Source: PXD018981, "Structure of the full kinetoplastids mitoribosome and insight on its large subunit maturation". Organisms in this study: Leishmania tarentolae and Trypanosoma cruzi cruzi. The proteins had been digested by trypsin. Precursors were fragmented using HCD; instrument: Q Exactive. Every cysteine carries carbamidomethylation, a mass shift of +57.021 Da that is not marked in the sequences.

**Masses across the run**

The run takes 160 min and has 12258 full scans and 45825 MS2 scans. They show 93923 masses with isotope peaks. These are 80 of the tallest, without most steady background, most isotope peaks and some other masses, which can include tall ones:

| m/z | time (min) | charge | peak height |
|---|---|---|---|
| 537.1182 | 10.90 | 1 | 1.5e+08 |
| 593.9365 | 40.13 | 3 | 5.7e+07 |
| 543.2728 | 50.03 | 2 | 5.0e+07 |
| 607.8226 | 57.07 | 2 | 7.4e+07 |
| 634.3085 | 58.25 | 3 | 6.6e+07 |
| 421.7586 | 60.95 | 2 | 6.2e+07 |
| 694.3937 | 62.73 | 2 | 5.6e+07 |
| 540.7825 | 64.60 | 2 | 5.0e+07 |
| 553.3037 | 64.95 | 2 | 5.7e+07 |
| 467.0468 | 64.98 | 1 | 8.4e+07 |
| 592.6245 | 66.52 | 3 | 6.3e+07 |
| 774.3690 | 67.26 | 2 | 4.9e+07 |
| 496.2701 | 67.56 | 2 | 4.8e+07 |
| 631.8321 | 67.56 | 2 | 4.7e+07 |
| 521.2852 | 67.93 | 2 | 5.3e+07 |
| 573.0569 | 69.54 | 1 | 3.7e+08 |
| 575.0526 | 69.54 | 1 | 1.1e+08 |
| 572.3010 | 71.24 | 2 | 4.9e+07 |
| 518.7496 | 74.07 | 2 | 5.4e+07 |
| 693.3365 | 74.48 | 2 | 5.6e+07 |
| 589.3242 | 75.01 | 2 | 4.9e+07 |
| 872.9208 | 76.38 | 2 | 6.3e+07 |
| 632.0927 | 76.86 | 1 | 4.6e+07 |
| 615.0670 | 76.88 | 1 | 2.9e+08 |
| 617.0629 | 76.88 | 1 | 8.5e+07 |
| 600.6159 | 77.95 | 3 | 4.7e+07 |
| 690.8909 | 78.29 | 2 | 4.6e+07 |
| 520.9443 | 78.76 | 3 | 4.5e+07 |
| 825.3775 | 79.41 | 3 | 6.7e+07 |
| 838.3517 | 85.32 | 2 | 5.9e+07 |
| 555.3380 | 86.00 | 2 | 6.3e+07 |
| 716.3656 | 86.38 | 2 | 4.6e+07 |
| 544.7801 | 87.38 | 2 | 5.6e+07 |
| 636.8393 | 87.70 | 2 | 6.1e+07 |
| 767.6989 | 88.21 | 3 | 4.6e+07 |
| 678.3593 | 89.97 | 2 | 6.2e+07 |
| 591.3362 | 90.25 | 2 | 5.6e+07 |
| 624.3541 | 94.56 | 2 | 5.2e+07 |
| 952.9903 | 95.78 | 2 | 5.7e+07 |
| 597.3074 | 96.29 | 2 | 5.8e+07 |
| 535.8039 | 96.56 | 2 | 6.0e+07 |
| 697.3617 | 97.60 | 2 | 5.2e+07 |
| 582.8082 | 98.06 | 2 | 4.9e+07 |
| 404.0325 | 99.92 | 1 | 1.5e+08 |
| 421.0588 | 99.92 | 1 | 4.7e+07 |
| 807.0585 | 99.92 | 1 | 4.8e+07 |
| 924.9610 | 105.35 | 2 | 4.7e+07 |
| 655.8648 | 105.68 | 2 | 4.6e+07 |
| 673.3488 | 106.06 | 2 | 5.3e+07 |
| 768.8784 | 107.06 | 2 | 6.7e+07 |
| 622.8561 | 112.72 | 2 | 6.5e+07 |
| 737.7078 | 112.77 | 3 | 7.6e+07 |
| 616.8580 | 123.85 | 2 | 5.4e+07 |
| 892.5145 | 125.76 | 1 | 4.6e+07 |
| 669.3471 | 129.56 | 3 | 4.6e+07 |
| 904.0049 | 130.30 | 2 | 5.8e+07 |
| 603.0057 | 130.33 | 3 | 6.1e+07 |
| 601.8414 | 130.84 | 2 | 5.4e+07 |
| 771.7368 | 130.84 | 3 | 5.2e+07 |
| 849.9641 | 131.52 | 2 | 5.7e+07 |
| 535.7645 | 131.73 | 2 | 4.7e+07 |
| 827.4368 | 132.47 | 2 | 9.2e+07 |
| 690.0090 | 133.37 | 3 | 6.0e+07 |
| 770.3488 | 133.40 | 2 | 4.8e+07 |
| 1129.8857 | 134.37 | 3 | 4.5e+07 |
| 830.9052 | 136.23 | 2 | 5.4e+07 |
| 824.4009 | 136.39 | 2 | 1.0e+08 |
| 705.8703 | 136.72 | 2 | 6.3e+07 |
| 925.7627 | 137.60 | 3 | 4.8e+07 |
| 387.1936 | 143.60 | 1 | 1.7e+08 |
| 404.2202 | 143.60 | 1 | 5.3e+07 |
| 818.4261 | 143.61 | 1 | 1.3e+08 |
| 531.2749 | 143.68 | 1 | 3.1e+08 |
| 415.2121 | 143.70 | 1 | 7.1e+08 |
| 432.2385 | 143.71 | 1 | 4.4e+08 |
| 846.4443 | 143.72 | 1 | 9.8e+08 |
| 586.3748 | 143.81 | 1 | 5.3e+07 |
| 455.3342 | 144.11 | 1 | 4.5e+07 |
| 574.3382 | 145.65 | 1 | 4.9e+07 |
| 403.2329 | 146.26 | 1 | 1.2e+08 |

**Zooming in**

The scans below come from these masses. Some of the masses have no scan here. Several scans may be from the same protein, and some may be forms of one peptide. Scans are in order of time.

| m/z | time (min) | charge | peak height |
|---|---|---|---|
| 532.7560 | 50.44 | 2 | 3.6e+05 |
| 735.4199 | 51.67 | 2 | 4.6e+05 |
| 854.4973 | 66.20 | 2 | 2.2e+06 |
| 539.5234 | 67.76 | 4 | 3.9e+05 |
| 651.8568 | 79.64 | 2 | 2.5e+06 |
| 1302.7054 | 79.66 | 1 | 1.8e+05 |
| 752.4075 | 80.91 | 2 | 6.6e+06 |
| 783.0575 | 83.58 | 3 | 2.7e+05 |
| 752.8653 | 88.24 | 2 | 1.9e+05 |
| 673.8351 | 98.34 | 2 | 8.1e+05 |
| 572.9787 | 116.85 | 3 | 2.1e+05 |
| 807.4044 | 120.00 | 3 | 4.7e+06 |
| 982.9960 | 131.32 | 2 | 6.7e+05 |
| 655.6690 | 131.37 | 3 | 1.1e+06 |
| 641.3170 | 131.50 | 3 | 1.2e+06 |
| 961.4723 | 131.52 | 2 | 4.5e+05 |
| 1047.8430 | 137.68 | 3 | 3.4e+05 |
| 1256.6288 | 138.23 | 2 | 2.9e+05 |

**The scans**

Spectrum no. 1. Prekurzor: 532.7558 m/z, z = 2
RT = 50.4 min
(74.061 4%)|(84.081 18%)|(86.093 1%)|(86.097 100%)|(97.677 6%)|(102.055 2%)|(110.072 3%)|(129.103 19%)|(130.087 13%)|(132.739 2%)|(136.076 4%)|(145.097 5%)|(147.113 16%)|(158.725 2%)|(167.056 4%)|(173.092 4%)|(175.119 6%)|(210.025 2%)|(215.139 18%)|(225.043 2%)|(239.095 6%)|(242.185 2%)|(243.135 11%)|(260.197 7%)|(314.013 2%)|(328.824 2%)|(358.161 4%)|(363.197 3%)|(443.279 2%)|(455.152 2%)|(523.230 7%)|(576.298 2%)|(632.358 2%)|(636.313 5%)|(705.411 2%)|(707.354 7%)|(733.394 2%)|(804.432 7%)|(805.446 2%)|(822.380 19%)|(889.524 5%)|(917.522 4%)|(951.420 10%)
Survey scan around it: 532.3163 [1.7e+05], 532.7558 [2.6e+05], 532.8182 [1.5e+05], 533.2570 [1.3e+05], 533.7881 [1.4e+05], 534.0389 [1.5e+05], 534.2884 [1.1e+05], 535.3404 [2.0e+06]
Explained peaks: 86.10 = immonium L/I, 822.38 = y7, 215.14 = a2, 243.14 = b2, 951.42 = y8, 707.35 = y6, 523.23 = y4, 175.12 = y1, 636.31 = y5, 358.16 = b3, 74.06 = immonium T, 363.20 = y3, 102.06 = immonium E
Best match: IEDALCSTR, very high
Source protein: Chaperonin HSP60, mitochondrial (G9HQ60)

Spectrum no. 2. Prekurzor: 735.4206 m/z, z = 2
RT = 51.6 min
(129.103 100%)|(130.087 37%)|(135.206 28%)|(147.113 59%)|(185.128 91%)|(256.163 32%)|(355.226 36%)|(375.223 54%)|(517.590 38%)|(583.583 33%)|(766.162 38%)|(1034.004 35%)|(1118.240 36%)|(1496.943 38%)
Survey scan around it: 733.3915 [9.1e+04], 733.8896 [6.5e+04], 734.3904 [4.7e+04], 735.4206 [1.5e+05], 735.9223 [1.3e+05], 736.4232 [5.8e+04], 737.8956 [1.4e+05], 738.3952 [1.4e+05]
Explained peaks: 129.10 = y1-H2O, 185.13 = b2, 147.11 = y1, 375.22 = y3, 130.09 = y1-NH3, 256.16 = b3
Best match: IAANAGKEGAVIVEK, moderate
Source protein: Chaperonin HSP60, mitochondrial (G9HQ60), if the peptide is right

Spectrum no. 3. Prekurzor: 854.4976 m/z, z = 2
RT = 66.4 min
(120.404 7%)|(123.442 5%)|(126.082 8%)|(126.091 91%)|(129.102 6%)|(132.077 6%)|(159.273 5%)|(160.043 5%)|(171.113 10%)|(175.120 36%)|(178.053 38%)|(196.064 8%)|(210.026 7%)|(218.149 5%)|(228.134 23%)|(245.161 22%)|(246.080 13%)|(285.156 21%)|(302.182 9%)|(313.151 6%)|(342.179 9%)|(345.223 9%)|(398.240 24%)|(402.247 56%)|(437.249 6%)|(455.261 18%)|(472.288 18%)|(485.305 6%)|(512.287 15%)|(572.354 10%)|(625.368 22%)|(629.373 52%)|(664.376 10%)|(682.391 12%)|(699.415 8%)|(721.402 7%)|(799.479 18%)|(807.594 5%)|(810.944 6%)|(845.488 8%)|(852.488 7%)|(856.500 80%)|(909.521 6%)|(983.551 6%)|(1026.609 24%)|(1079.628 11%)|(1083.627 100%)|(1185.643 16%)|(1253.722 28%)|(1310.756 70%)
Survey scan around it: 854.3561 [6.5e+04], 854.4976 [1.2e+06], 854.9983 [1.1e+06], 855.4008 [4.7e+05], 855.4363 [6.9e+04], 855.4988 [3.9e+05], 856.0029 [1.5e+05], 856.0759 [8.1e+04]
Explained peaks: 175.12 = y1, 228.13 = b3, 171.11 = b2, 845.49 = p-H2O^2+
Best match: LGGYIILYVSIRANR, low
Source protein: Putative integral membrane transport protein (C3747_107g114, A0A2V2WEC1, Trypanosoma cruzi), if the peptide is right

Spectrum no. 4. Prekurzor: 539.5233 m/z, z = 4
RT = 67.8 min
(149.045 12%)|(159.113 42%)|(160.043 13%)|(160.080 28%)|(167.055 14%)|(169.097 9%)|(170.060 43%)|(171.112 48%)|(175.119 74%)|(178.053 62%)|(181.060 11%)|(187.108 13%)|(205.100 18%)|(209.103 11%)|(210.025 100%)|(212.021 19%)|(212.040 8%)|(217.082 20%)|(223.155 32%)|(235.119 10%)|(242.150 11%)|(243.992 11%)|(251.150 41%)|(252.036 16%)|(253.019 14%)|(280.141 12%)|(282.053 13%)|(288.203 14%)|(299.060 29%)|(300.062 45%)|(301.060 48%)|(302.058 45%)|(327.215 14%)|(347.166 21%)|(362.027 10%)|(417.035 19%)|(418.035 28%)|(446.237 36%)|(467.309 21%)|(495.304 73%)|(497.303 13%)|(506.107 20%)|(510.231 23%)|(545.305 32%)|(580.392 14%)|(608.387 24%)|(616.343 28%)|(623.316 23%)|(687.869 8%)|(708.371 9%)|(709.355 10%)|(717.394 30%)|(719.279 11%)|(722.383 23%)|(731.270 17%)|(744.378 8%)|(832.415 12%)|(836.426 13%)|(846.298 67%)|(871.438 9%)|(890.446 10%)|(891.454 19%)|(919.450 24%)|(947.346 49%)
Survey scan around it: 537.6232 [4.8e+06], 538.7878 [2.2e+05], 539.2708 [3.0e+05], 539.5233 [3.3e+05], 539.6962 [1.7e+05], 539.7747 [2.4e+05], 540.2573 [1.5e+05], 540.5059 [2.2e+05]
Explained peaks: none
Best match: unknown
A peptide near this m/z would explain some peaks: RVAPALQTGSPTHQLEYQR (4+, m/z 538.79): 175.12 = y1, 327.22 = b3, 495.30 = b5, 608.39 = b6, 708.37 = y5, 836.43 = y6

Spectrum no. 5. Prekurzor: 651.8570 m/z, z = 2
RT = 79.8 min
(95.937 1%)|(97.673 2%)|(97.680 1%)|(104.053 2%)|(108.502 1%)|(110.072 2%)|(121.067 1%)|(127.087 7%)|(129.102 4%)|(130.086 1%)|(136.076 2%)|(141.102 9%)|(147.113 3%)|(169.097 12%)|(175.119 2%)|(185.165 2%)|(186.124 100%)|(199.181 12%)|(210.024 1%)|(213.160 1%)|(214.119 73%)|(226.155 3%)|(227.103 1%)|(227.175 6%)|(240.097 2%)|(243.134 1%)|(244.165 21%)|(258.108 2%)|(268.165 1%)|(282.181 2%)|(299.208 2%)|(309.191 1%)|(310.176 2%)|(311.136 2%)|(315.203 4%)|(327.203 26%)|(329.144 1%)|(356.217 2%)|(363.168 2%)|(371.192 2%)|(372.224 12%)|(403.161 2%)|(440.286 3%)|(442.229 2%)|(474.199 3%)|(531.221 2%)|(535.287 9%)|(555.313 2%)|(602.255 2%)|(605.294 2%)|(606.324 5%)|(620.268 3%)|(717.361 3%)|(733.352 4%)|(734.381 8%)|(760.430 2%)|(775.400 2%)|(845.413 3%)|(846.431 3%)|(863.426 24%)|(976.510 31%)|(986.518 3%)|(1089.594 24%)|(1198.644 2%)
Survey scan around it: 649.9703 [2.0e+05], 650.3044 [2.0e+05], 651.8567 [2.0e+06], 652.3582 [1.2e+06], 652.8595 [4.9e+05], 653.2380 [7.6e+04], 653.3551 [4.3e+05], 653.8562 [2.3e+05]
Explained peaks: 186.12 = a2, 214.12 = b2, 976.51 = y9, 327.20 = b3, 1089.59 = y10, 863.43 = y8, 244.17 = y2, 169.10 = AP internal, 199.18 = II-CO internal, 372.22 = y4, 141.10 = AP-CO internal, 535.29 = y5, 734.38 = y7, 227.18 = II internal, 606.32 = y6, 129.10 = y1-H2O, 315.20 = y3, 226.16 = y2-H2O, 147.11 = y1, 717.36 = y7-NH3, 845.41 = y8-H2O, 440.29 = b4, 136.08 = immonium Y, 258.11 = EQ internal, 363.17 = QAY internal, 185.17 = VI-CO internal, 240.10 = EQ-H2O internal, 311.14 = EQA-H2O internal, 299.21 = a3, 442.23 = IEQA internal, 371.19 = IEQ internal, 310.18 = b3-NH3, 356.22 = IIE internal, 329.14 = EQA internal, 309.19 = b3-H2O, 130.09 = y1-NH3, 213.16 = VI internal, 243.13 = IE internal
Best match: NVIIEQAYGAPK, very high
Source protein: Chaperonin HSP60, mitochondrial (G9HQ60)

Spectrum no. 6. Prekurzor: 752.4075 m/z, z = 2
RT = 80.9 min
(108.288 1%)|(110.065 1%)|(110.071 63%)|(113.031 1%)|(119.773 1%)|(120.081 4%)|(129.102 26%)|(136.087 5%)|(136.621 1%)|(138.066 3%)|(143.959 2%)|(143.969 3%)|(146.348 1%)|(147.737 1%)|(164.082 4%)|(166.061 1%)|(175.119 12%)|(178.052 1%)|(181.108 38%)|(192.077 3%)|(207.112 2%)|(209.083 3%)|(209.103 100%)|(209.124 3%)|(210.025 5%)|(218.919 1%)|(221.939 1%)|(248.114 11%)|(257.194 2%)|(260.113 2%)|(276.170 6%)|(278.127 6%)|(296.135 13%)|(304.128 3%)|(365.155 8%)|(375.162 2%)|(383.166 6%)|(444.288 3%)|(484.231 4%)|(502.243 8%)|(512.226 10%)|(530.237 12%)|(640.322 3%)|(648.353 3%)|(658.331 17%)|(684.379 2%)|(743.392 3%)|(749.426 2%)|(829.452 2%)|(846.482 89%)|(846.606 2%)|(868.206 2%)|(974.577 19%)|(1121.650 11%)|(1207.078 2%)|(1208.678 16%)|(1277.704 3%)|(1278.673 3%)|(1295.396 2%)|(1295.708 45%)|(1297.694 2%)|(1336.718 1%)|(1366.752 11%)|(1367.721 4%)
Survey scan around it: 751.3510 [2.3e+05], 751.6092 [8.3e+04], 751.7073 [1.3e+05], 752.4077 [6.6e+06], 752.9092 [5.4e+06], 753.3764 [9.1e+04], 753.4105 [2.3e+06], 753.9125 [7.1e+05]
Explained peaks: none
Best match: unassigned

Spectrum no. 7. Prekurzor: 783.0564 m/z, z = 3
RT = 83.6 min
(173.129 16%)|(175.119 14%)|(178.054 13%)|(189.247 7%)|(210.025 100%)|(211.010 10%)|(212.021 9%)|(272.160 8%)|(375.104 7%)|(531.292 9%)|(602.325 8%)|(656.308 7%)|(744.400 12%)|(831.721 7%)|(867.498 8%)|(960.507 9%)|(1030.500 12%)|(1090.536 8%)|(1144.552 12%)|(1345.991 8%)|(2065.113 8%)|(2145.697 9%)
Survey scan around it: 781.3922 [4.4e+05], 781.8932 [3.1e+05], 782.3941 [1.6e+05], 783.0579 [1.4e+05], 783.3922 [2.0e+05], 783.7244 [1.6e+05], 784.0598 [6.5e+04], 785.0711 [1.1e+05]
Explained peaks: 173.13 = a2, 175.12 = y1, 1144.55 = y12, 744.40 = y7, 1030.50 = y11, 531.29 = y4, 602.33 = y5, 1090.54 = b10
Best match: VTVTKDDTVMLNGGGDAAAVQER, high
Source protein: Chaperonin HSP60, mitochondrial (G9HQ60)

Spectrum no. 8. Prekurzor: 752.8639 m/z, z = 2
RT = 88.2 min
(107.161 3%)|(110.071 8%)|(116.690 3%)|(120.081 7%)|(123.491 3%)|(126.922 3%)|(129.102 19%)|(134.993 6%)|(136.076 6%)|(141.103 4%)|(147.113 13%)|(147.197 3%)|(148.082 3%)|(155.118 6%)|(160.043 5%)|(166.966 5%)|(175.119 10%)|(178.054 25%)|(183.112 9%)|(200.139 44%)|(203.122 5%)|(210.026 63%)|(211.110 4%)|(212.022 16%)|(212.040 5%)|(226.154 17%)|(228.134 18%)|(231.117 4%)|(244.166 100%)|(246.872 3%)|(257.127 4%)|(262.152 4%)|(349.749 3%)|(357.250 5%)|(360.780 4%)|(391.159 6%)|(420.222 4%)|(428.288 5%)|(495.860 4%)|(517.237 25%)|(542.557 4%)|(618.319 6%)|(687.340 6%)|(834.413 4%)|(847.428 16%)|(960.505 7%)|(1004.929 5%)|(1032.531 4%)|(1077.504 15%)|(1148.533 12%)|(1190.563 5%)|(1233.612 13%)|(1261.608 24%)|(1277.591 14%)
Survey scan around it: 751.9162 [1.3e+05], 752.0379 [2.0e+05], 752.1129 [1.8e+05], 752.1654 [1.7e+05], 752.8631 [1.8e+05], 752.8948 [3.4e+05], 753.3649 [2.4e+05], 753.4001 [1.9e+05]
Explained peaks: 200.14 = a2, 228.13 = b2, 847.43 = y7, 1277.59 = y11, 175.12 = y1, 960.51 = y8, 618.32 = y5, 687.34 = y12-NH3^2+, 1190.56 = y10, 262.15 = y2, 211.11 = b2-NH3
Best match: NLSDDITQENLSR, very high
Source protein: RRM domain-containing protein (LtaPh_3426100, A0A640KT83)

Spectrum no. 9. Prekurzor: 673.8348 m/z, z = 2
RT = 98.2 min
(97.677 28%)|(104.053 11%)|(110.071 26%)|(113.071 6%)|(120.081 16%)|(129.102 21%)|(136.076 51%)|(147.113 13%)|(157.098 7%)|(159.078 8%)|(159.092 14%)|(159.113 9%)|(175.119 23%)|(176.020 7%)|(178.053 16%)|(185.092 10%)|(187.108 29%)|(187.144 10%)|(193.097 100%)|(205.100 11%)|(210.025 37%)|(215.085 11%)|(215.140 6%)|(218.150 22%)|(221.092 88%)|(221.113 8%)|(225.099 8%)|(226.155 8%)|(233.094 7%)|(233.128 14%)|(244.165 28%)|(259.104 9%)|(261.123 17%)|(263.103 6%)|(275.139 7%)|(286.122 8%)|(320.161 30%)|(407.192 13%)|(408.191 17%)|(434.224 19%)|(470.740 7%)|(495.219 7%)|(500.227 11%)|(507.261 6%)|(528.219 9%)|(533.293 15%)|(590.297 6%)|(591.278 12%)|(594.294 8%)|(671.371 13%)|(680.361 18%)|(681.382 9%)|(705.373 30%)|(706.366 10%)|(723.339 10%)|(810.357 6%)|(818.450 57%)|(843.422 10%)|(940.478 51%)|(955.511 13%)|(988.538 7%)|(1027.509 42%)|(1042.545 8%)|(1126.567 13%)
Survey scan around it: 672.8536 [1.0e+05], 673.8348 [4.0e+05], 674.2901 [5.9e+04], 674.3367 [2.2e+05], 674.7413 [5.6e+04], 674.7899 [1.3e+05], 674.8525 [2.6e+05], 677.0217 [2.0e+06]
Explained peaks: 193.10 = a2, 221.09 = b2, 136.08 = immonium Y, 940.48 = y8, 1027.51 = y9, 320.16 = b3, 187.11 = VS internal, 218.15 = y2, 129.10 = y1-H2O, 434.22 = y4, 680.36 = y6, 408.19 = PYF internal, 261.12 = PY internal, 120.08 = immonium F, 533.29 = y5, 233.13 = PY-CO internal, 407.19 = b4, 1126.57 = y10, 147.11 = y1, 843.42 = y7, 185.09 = SP internal, 723.34 = PYFVTD internal, 159.11 = VS-CO internal, 470.74 = y8^2+, 157.10 = SP-CO internal, 507.26 = PYFV internal
Best match: GYVSPYFVTDAK, very high
Source protein: Chaperonin HSP60, mitochondrial (G9HQ60)

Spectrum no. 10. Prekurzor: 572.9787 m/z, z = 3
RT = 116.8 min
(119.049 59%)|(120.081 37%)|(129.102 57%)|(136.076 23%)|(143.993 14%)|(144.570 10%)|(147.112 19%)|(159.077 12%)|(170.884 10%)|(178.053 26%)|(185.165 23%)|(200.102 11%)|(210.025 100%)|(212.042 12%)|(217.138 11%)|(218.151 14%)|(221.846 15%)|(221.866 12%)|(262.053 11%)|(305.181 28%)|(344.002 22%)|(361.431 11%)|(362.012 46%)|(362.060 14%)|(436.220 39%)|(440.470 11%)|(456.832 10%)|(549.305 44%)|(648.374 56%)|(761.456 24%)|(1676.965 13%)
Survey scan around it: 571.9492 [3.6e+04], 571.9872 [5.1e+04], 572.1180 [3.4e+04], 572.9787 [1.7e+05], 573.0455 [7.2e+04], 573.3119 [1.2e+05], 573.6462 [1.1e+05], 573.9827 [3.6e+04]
Explained peaks: 129.10 = y1-H2O, 648.37 = y6, 549.31 = y5, 436.22 = y4, 305.18 = y3, 761.46 = y7, 147.11 = y1, 218.15 = y2, 200.10 = b2
Best match: AQKAELEDALVLMSAK, very high
Source protein: Chaperonin HSP60, mitochondrial (G9HQ60)

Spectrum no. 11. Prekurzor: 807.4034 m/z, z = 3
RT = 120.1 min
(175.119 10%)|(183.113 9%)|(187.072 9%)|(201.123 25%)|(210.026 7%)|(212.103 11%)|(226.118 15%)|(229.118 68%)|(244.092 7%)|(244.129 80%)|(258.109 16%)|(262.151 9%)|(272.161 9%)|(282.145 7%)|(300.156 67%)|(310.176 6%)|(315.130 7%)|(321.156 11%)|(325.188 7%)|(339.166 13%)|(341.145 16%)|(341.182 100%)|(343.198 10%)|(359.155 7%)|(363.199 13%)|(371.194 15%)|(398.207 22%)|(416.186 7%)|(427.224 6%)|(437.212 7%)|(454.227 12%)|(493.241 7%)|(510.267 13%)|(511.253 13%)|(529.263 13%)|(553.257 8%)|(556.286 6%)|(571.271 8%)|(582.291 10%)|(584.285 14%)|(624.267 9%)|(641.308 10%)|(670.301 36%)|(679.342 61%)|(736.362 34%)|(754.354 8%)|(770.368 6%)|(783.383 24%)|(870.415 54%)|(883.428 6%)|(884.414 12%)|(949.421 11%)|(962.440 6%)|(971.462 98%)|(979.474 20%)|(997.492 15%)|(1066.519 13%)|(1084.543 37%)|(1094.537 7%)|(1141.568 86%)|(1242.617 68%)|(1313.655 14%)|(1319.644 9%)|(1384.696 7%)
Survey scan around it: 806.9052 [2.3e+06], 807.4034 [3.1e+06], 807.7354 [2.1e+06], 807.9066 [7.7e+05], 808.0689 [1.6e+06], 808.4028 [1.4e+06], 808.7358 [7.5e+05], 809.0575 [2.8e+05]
Explained peaks: none
Best match: unassigned
A peptide near this m/z would explain some peaks: LDAATGLTSLCFTSR (2+, m/z 806.90): 175.12 = y1, 229.12 = b2, 262.15 = y2, 300.16 = b3, 363.20 = y3, 371.19 = b4, 510.27 = y4, 529.26 = b6, 670.30 = y5, 783.38 = y6, 870.42 = y7, 971.46 = y8, 1084.54 = y9, 1141.57 = y10, 1242.62 = y11, 1313.66 = y12, 1384.70 = y13

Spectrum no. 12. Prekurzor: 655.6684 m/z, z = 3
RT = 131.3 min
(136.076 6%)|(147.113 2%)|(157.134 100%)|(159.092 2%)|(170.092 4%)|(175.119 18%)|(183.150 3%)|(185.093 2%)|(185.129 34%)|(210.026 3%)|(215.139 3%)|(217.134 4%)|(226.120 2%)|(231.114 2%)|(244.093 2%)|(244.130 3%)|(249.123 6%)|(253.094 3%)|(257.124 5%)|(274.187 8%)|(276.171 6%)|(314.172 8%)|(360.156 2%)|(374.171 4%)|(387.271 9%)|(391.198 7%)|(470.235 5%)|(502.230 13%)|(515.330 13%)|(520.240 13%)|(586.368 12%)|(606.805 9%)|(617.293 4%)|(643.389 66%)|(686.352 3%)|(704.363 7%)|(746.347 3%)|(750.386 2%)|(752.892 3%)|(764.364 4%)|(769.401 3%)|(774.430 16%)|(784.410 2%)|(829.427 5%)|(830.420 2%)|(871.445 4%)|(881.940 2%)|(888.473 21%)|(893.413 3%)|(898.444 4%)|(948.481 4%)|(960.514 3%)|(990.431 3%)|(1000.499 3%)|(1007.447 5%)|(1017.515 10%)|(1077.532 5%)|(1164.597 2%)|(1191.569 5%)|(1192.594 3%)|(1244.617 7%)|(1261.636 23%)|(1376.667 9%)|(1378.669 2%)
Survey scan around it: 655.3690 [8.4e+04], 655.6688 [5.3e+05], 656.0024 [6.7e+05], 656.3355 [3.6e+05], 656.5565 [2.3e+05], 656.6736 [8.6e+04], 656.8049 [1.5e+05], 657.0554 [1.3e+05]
Explained peaks: 157.13 = a2, 643.39 = y6, 185.13 = b2, 1261.64 = y11, 888.47 = y8, 175.12 = y1, 774.43 = y7, 515.33 = y4, 520.24 = EFKD internal, 586.37 = y5, 1017.52 = y9, 387.27 = y3, 1376.67 = y12, 314.17 = b3, 274.19 = y2, 704.36 = b6, 1244.62 = y11-NH3, 391.20 = FKD internal, 276.17 = FK internal, 1191.57 = b10, 257.12 = GAQ internal, 1077.53 = b9, 948.48 = b8, 374.17 = PFE internal, 871.45 = y8-NH3, 244.13 = KD internal, 686.35 = b6-H2O, 244.09 = EN internal, 360.16 = DPF internal, 881.94 = y15-H2O^2+
Best match: AIEFKDPFENMGAQLVR, very high
Source protein: Chaperonin HSP60, mitochondrial (G9HQ60)

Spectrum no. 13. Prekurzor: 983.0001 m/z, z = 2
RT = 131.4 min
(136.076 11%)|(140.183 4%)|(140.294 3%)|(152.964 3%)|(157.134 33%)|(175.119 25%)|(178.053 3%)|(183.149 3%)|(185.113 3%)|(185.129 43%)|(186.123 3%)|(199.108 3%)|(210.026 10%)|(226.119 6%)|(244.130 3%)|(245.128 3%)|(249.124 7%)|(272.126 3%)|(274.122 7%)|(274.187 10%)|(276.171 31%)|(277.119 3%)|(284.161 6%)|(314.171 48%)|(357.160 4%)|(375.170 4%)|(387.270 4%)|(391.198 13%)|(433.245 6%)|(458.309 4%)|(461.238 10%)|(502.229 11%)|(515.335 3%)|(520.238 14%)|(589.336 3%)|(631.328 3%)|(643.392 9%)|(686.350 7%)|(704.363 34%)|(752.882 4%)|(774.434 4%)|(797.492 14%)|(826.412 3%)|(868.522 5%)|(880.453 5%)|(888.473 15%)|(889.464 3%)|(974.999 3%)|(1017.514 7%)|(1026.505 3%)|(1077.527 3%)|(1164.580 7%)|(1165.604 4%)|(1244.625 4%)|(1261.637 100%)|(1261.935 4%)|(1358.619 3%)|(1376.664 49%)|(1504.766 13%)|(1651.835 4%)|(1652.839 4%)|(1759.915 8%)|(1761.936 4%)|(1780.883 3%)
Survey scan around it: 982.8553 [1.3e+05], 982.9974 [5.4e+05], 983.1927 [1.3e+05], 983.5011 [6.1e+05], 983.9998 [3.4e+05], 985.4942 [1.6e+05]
Same neutral mass as scan 12, in a different charge state and at about the same time. Shared peaks include that scan's y3, y4, y6, y7, y8, y9, y11 and y12.
Explained peaks: 1261.64 = y11, 1376.66 = y12, 314.17 = b3, 185.13 = b2, 704.36 = b6, 157.13 = a2, 276.17 = FK internal, 175.12 = y1, 888.47 = y8, 520.24 = EFKD internal, 1504.77 = y13, 391.20 = FKD internal, 274.19 = y2, 461.24 = b4, 643.39 = y6, 686.35 = b6-H2O, 1017.51 = y9, 1164.58 = y10, 249.12 = EF-CO internal, 433.25 = a4, 774.43 = y7, 387.27 = y3, 1652.84 = y14 isotope, 752.88 = y13^2+, 1651.84 = y14, 1244.63 = y11-NH3, 1077.53 = b9, 277.12 = EF internal, 1780.88 = y15, 244.13 = KD internal, 245.13 = PF internal, 826.41 = y14^2+, 589.34 = b5, 631.33 = y11^2+, 515.34 = y4
Best match: AIEFKDPFENMGAQLVR, very high
Source protein: Chaperonin HSP60, mitochondrial (G9HQ60)

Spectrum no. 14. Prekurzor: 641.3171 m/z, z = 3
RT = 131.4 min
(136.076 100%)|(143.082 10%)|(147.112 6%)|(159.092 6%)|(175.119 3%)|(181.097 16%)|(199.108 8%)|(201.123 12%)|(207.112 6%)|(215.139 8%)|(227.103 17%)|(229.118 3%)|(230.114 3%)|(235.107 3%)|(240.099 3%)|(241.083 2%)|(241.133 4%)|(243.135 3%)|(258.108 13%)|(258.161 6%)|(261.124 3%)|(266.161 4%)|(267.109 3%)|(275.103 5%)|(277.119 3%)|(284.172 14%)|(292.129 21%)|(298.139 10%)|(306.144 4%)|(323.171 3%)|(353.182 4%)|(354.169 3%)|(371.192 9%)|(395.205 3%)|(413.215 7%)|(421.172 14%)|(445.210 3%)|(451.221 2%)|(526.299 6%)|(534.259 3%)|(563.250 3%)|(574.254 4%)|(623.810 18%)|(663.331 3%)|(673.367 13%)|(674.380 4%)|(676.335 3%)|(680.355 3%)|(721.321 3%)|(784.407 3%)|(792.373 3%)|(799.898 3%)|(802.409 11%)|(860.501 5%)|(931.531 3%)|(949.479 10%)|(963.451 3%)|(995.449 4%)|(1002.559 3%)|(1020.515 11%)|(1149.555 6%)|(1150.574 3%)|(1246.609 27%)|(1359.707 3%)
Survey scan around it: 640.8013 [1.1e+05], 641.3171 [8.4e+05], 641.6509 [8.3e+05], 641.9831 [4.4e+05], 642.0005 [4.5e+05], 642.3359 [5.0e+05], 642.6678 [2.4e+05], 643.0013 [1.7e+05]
Explained peaks: 136.08 = immonium Y, 1246.61 = y10, 292.13 = YQ internal, 623.81 = y10^2+, 227.10 = PE internal, 421.17 = YQE internal, 284.17 = y2, 258.11 = QE internal, 673.37 = y5, 802.41 = y6, 1020.52 = y8, 143.08 = b2, 298.14 = PEA internal, 949.48 = y7, 371.19 = QEL internal, 215.14 = EL-CO internal, 199.11 = PE-CO internal, 413.22 = y3, 207.11 = y3^2+, 526.30 = y4, 147.11 = y1, 1149.56 = y9, 353.18 = QEL-H2O internal, 266.16 = y2-H2O, 306.14 = b3, 574.25 = PEAFE internal, 235.11 = AY internal, 534.26 = YQEL internal, 243.14 = EL internal, 230.11 = QE-CO internal, 395.21 = y3-H2O, 784.41 = y6-H2O, 445.21 = PEAF internal, 563.25 = b5, 676.34 = b6, 240.10 = QE-H2O internal, 267.11 = EH internal, 680.36 = y11^2+, 721.32 = PEAFEF internal, 799.90 = y13-H2O^2+, 277.12 = FE internal, 1359.71 = y11
Best match: AAYQELPEAFEFIEHK, very high
Source protein: ATP synthase, epsilon chain, putative (LtaPh_3036400, A0A640KPL8)

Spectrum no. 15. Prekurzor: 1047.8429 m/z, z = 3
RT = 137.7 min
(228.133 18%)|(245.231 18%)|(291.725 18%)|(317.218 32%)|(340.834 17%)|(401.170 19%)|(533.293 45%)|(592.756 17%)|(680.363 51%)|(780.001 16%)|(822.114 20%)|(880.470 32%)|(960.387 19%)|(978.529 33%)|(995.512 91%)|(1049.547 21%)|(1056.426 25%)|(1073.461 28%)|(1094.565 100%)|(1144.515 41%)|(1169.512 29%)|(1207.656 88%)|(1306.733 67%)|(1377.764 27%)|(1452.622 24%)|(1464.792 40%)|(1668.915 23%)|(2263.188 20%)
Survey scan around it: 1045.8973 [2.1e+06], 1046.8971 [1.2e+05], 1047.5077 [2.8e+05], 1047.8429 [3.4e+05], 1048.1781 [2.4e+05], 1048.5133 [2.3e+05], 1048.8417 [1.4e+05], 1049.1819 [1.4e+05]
Explained peaks: 1094.57 = y10, 995.51 = y9, 1207.66 = y11, 1306.73 = y12, 680.36 = y6, 533.29 = y5, 1144.52 = b10, 1464.79 = y14, 317.22 = y3, 880.47 = y8, 1073.46 = b9, 1377.76 = y13, 1056.43 = b9-NH3, 960.39 = b8, 228.13 = b2
Best match: QVCNQTNDLAGDGTTTSAVLVDSIFSEGLK isolated at M+1, high
Source protein: a variant or close relative of Chaperonin HSP60, mitochondrial (G9HQ60)

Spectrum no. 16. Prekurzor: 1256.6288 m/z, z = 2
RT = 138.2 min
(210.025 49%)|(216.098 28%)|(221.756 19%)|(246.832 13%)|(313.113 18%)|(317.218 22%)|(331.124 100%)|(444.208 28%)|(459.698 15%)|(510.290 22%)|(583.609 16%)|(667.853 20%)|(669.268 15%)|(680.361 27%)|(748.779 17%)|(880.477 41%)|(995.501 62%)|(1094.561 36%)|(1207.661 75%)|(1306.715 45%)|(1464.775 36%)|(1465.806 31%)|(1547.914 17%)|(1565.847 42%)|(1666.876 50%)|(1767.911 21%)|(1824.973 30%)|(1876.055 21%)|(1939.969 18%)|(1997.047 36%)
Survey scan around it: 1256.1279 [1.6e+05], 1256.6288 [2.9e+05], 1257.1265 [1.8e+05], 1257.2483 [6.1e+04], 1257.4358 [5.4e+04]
Explained peaks: 331.12 = b3, 1207.66 = y11, 995.50 = y9, 1666.88 = y16, 1306.72 = y12, 1565.85 = y15, 880.48 = y8, 1094.56 = y10, 1997.05 = y20, 1464.78 = y14, 1824.97 = y18, 216.10 = b2, 444.21 = b4, 680.36 = y6, 317.22 = y3, 1767.91 = y17, 1939.97 = y19, 313.11 = b3-H2O
Best match: TNDLAGDGTTTSAVLVDSIFSEGLK isolated at M+1, very high
Source protein: Chaperonin HSP60, mitochondrial (G9HQ60)

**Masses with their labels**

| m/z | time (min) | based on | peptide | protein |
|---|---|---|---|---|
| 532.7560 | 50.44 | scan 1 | IEDALCSTR | Chaperonin HSP60, mitochondrial (G9HQ60) |
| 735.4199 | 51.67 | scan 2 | IAANAGKEGAVIVEK (uncertain) | Chaperonin HSP60, mitochondrial (G9HQ60), if the peptide is right |
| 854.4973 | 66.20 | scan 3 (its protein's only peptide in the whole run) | LGGYIILYVSIRANR (only a guess) | Putative integral membrane transport protein (A0A2V2WEC1), if the peptide is right (rests on one peptide) |
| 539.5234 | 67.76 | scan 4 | unassigned | - |
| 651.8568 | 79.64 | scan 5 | NVIIEQAYGAPK | Chaperonin HSP60, mitochondrial (G9HQ60) |
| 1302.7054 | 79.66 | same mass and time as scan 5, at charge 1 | NVIIEQAYGAPK | Chaperonin HSP60, mitochondrial (G9HQ60) |
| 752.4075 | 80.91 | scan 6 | unassigned | - |
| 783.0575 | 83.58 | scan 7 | VTVTKDDTVMLNGGGDAAAVQER | Chaperonin HSP60, mitochondrial (G9HQ60) |
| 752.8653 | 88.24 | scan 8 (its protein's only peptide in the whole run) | NLSDDITQENLSR | RRM domain-containing protein (A0A640KT83) (rests on one peptide) |
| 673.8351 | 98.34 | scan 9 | GYVSPYFVTDAK | Chaperonin HSP60, mitochondrial (G9HQ60) |
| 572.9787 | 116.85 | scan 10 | AQKAELEDALVLMSAK | Chaperonin HSP60, mitochondrial (G9HQ60) |
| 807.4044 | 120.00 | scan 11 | unassigned | - |
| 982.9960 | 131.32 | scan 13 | AIEFKDPFENMGAQLVR | Chaperonin HSP60, mitochondrial (G9HQ60) |
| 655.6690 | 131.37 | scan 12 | AIEFKDPFENMGAQLVR | Chaperonin HSP60, mitochondrial (G9HQ60) |
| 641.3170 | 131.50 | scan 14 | AAYQELPEAFEFIEHK | ATP synthase, epsilon chain, putative (A0A640KPL8) |
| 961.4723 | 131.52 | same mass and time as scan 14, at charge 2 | AAYQELPEAFEFIEHK | ATP synthase, epsilon chain, putative (A0A640KPL8) |
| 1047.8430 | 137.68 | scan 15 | QVCNQTNDLAGDGTTTSAVLVDSIFSEGLK isolated at M+1 | a variant or close relative of Chaperonin HSP60, mitochondrial (G9HQ60) |
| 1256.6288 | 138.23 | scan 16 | TNDLAGDGTTTSAVLVDSIFSEGLK isolated at M+1 | Chaperonin HSP60, mitochondrial (G9HQ60) |

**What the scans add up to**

- Scans 1, 5, 7, 9, 10, 12, 13, 15 and 16: 8 peptides of Chaperonin HSP60, mitochondrial (G9HQ60) or of its close relatives. Scan 2 may belong here too.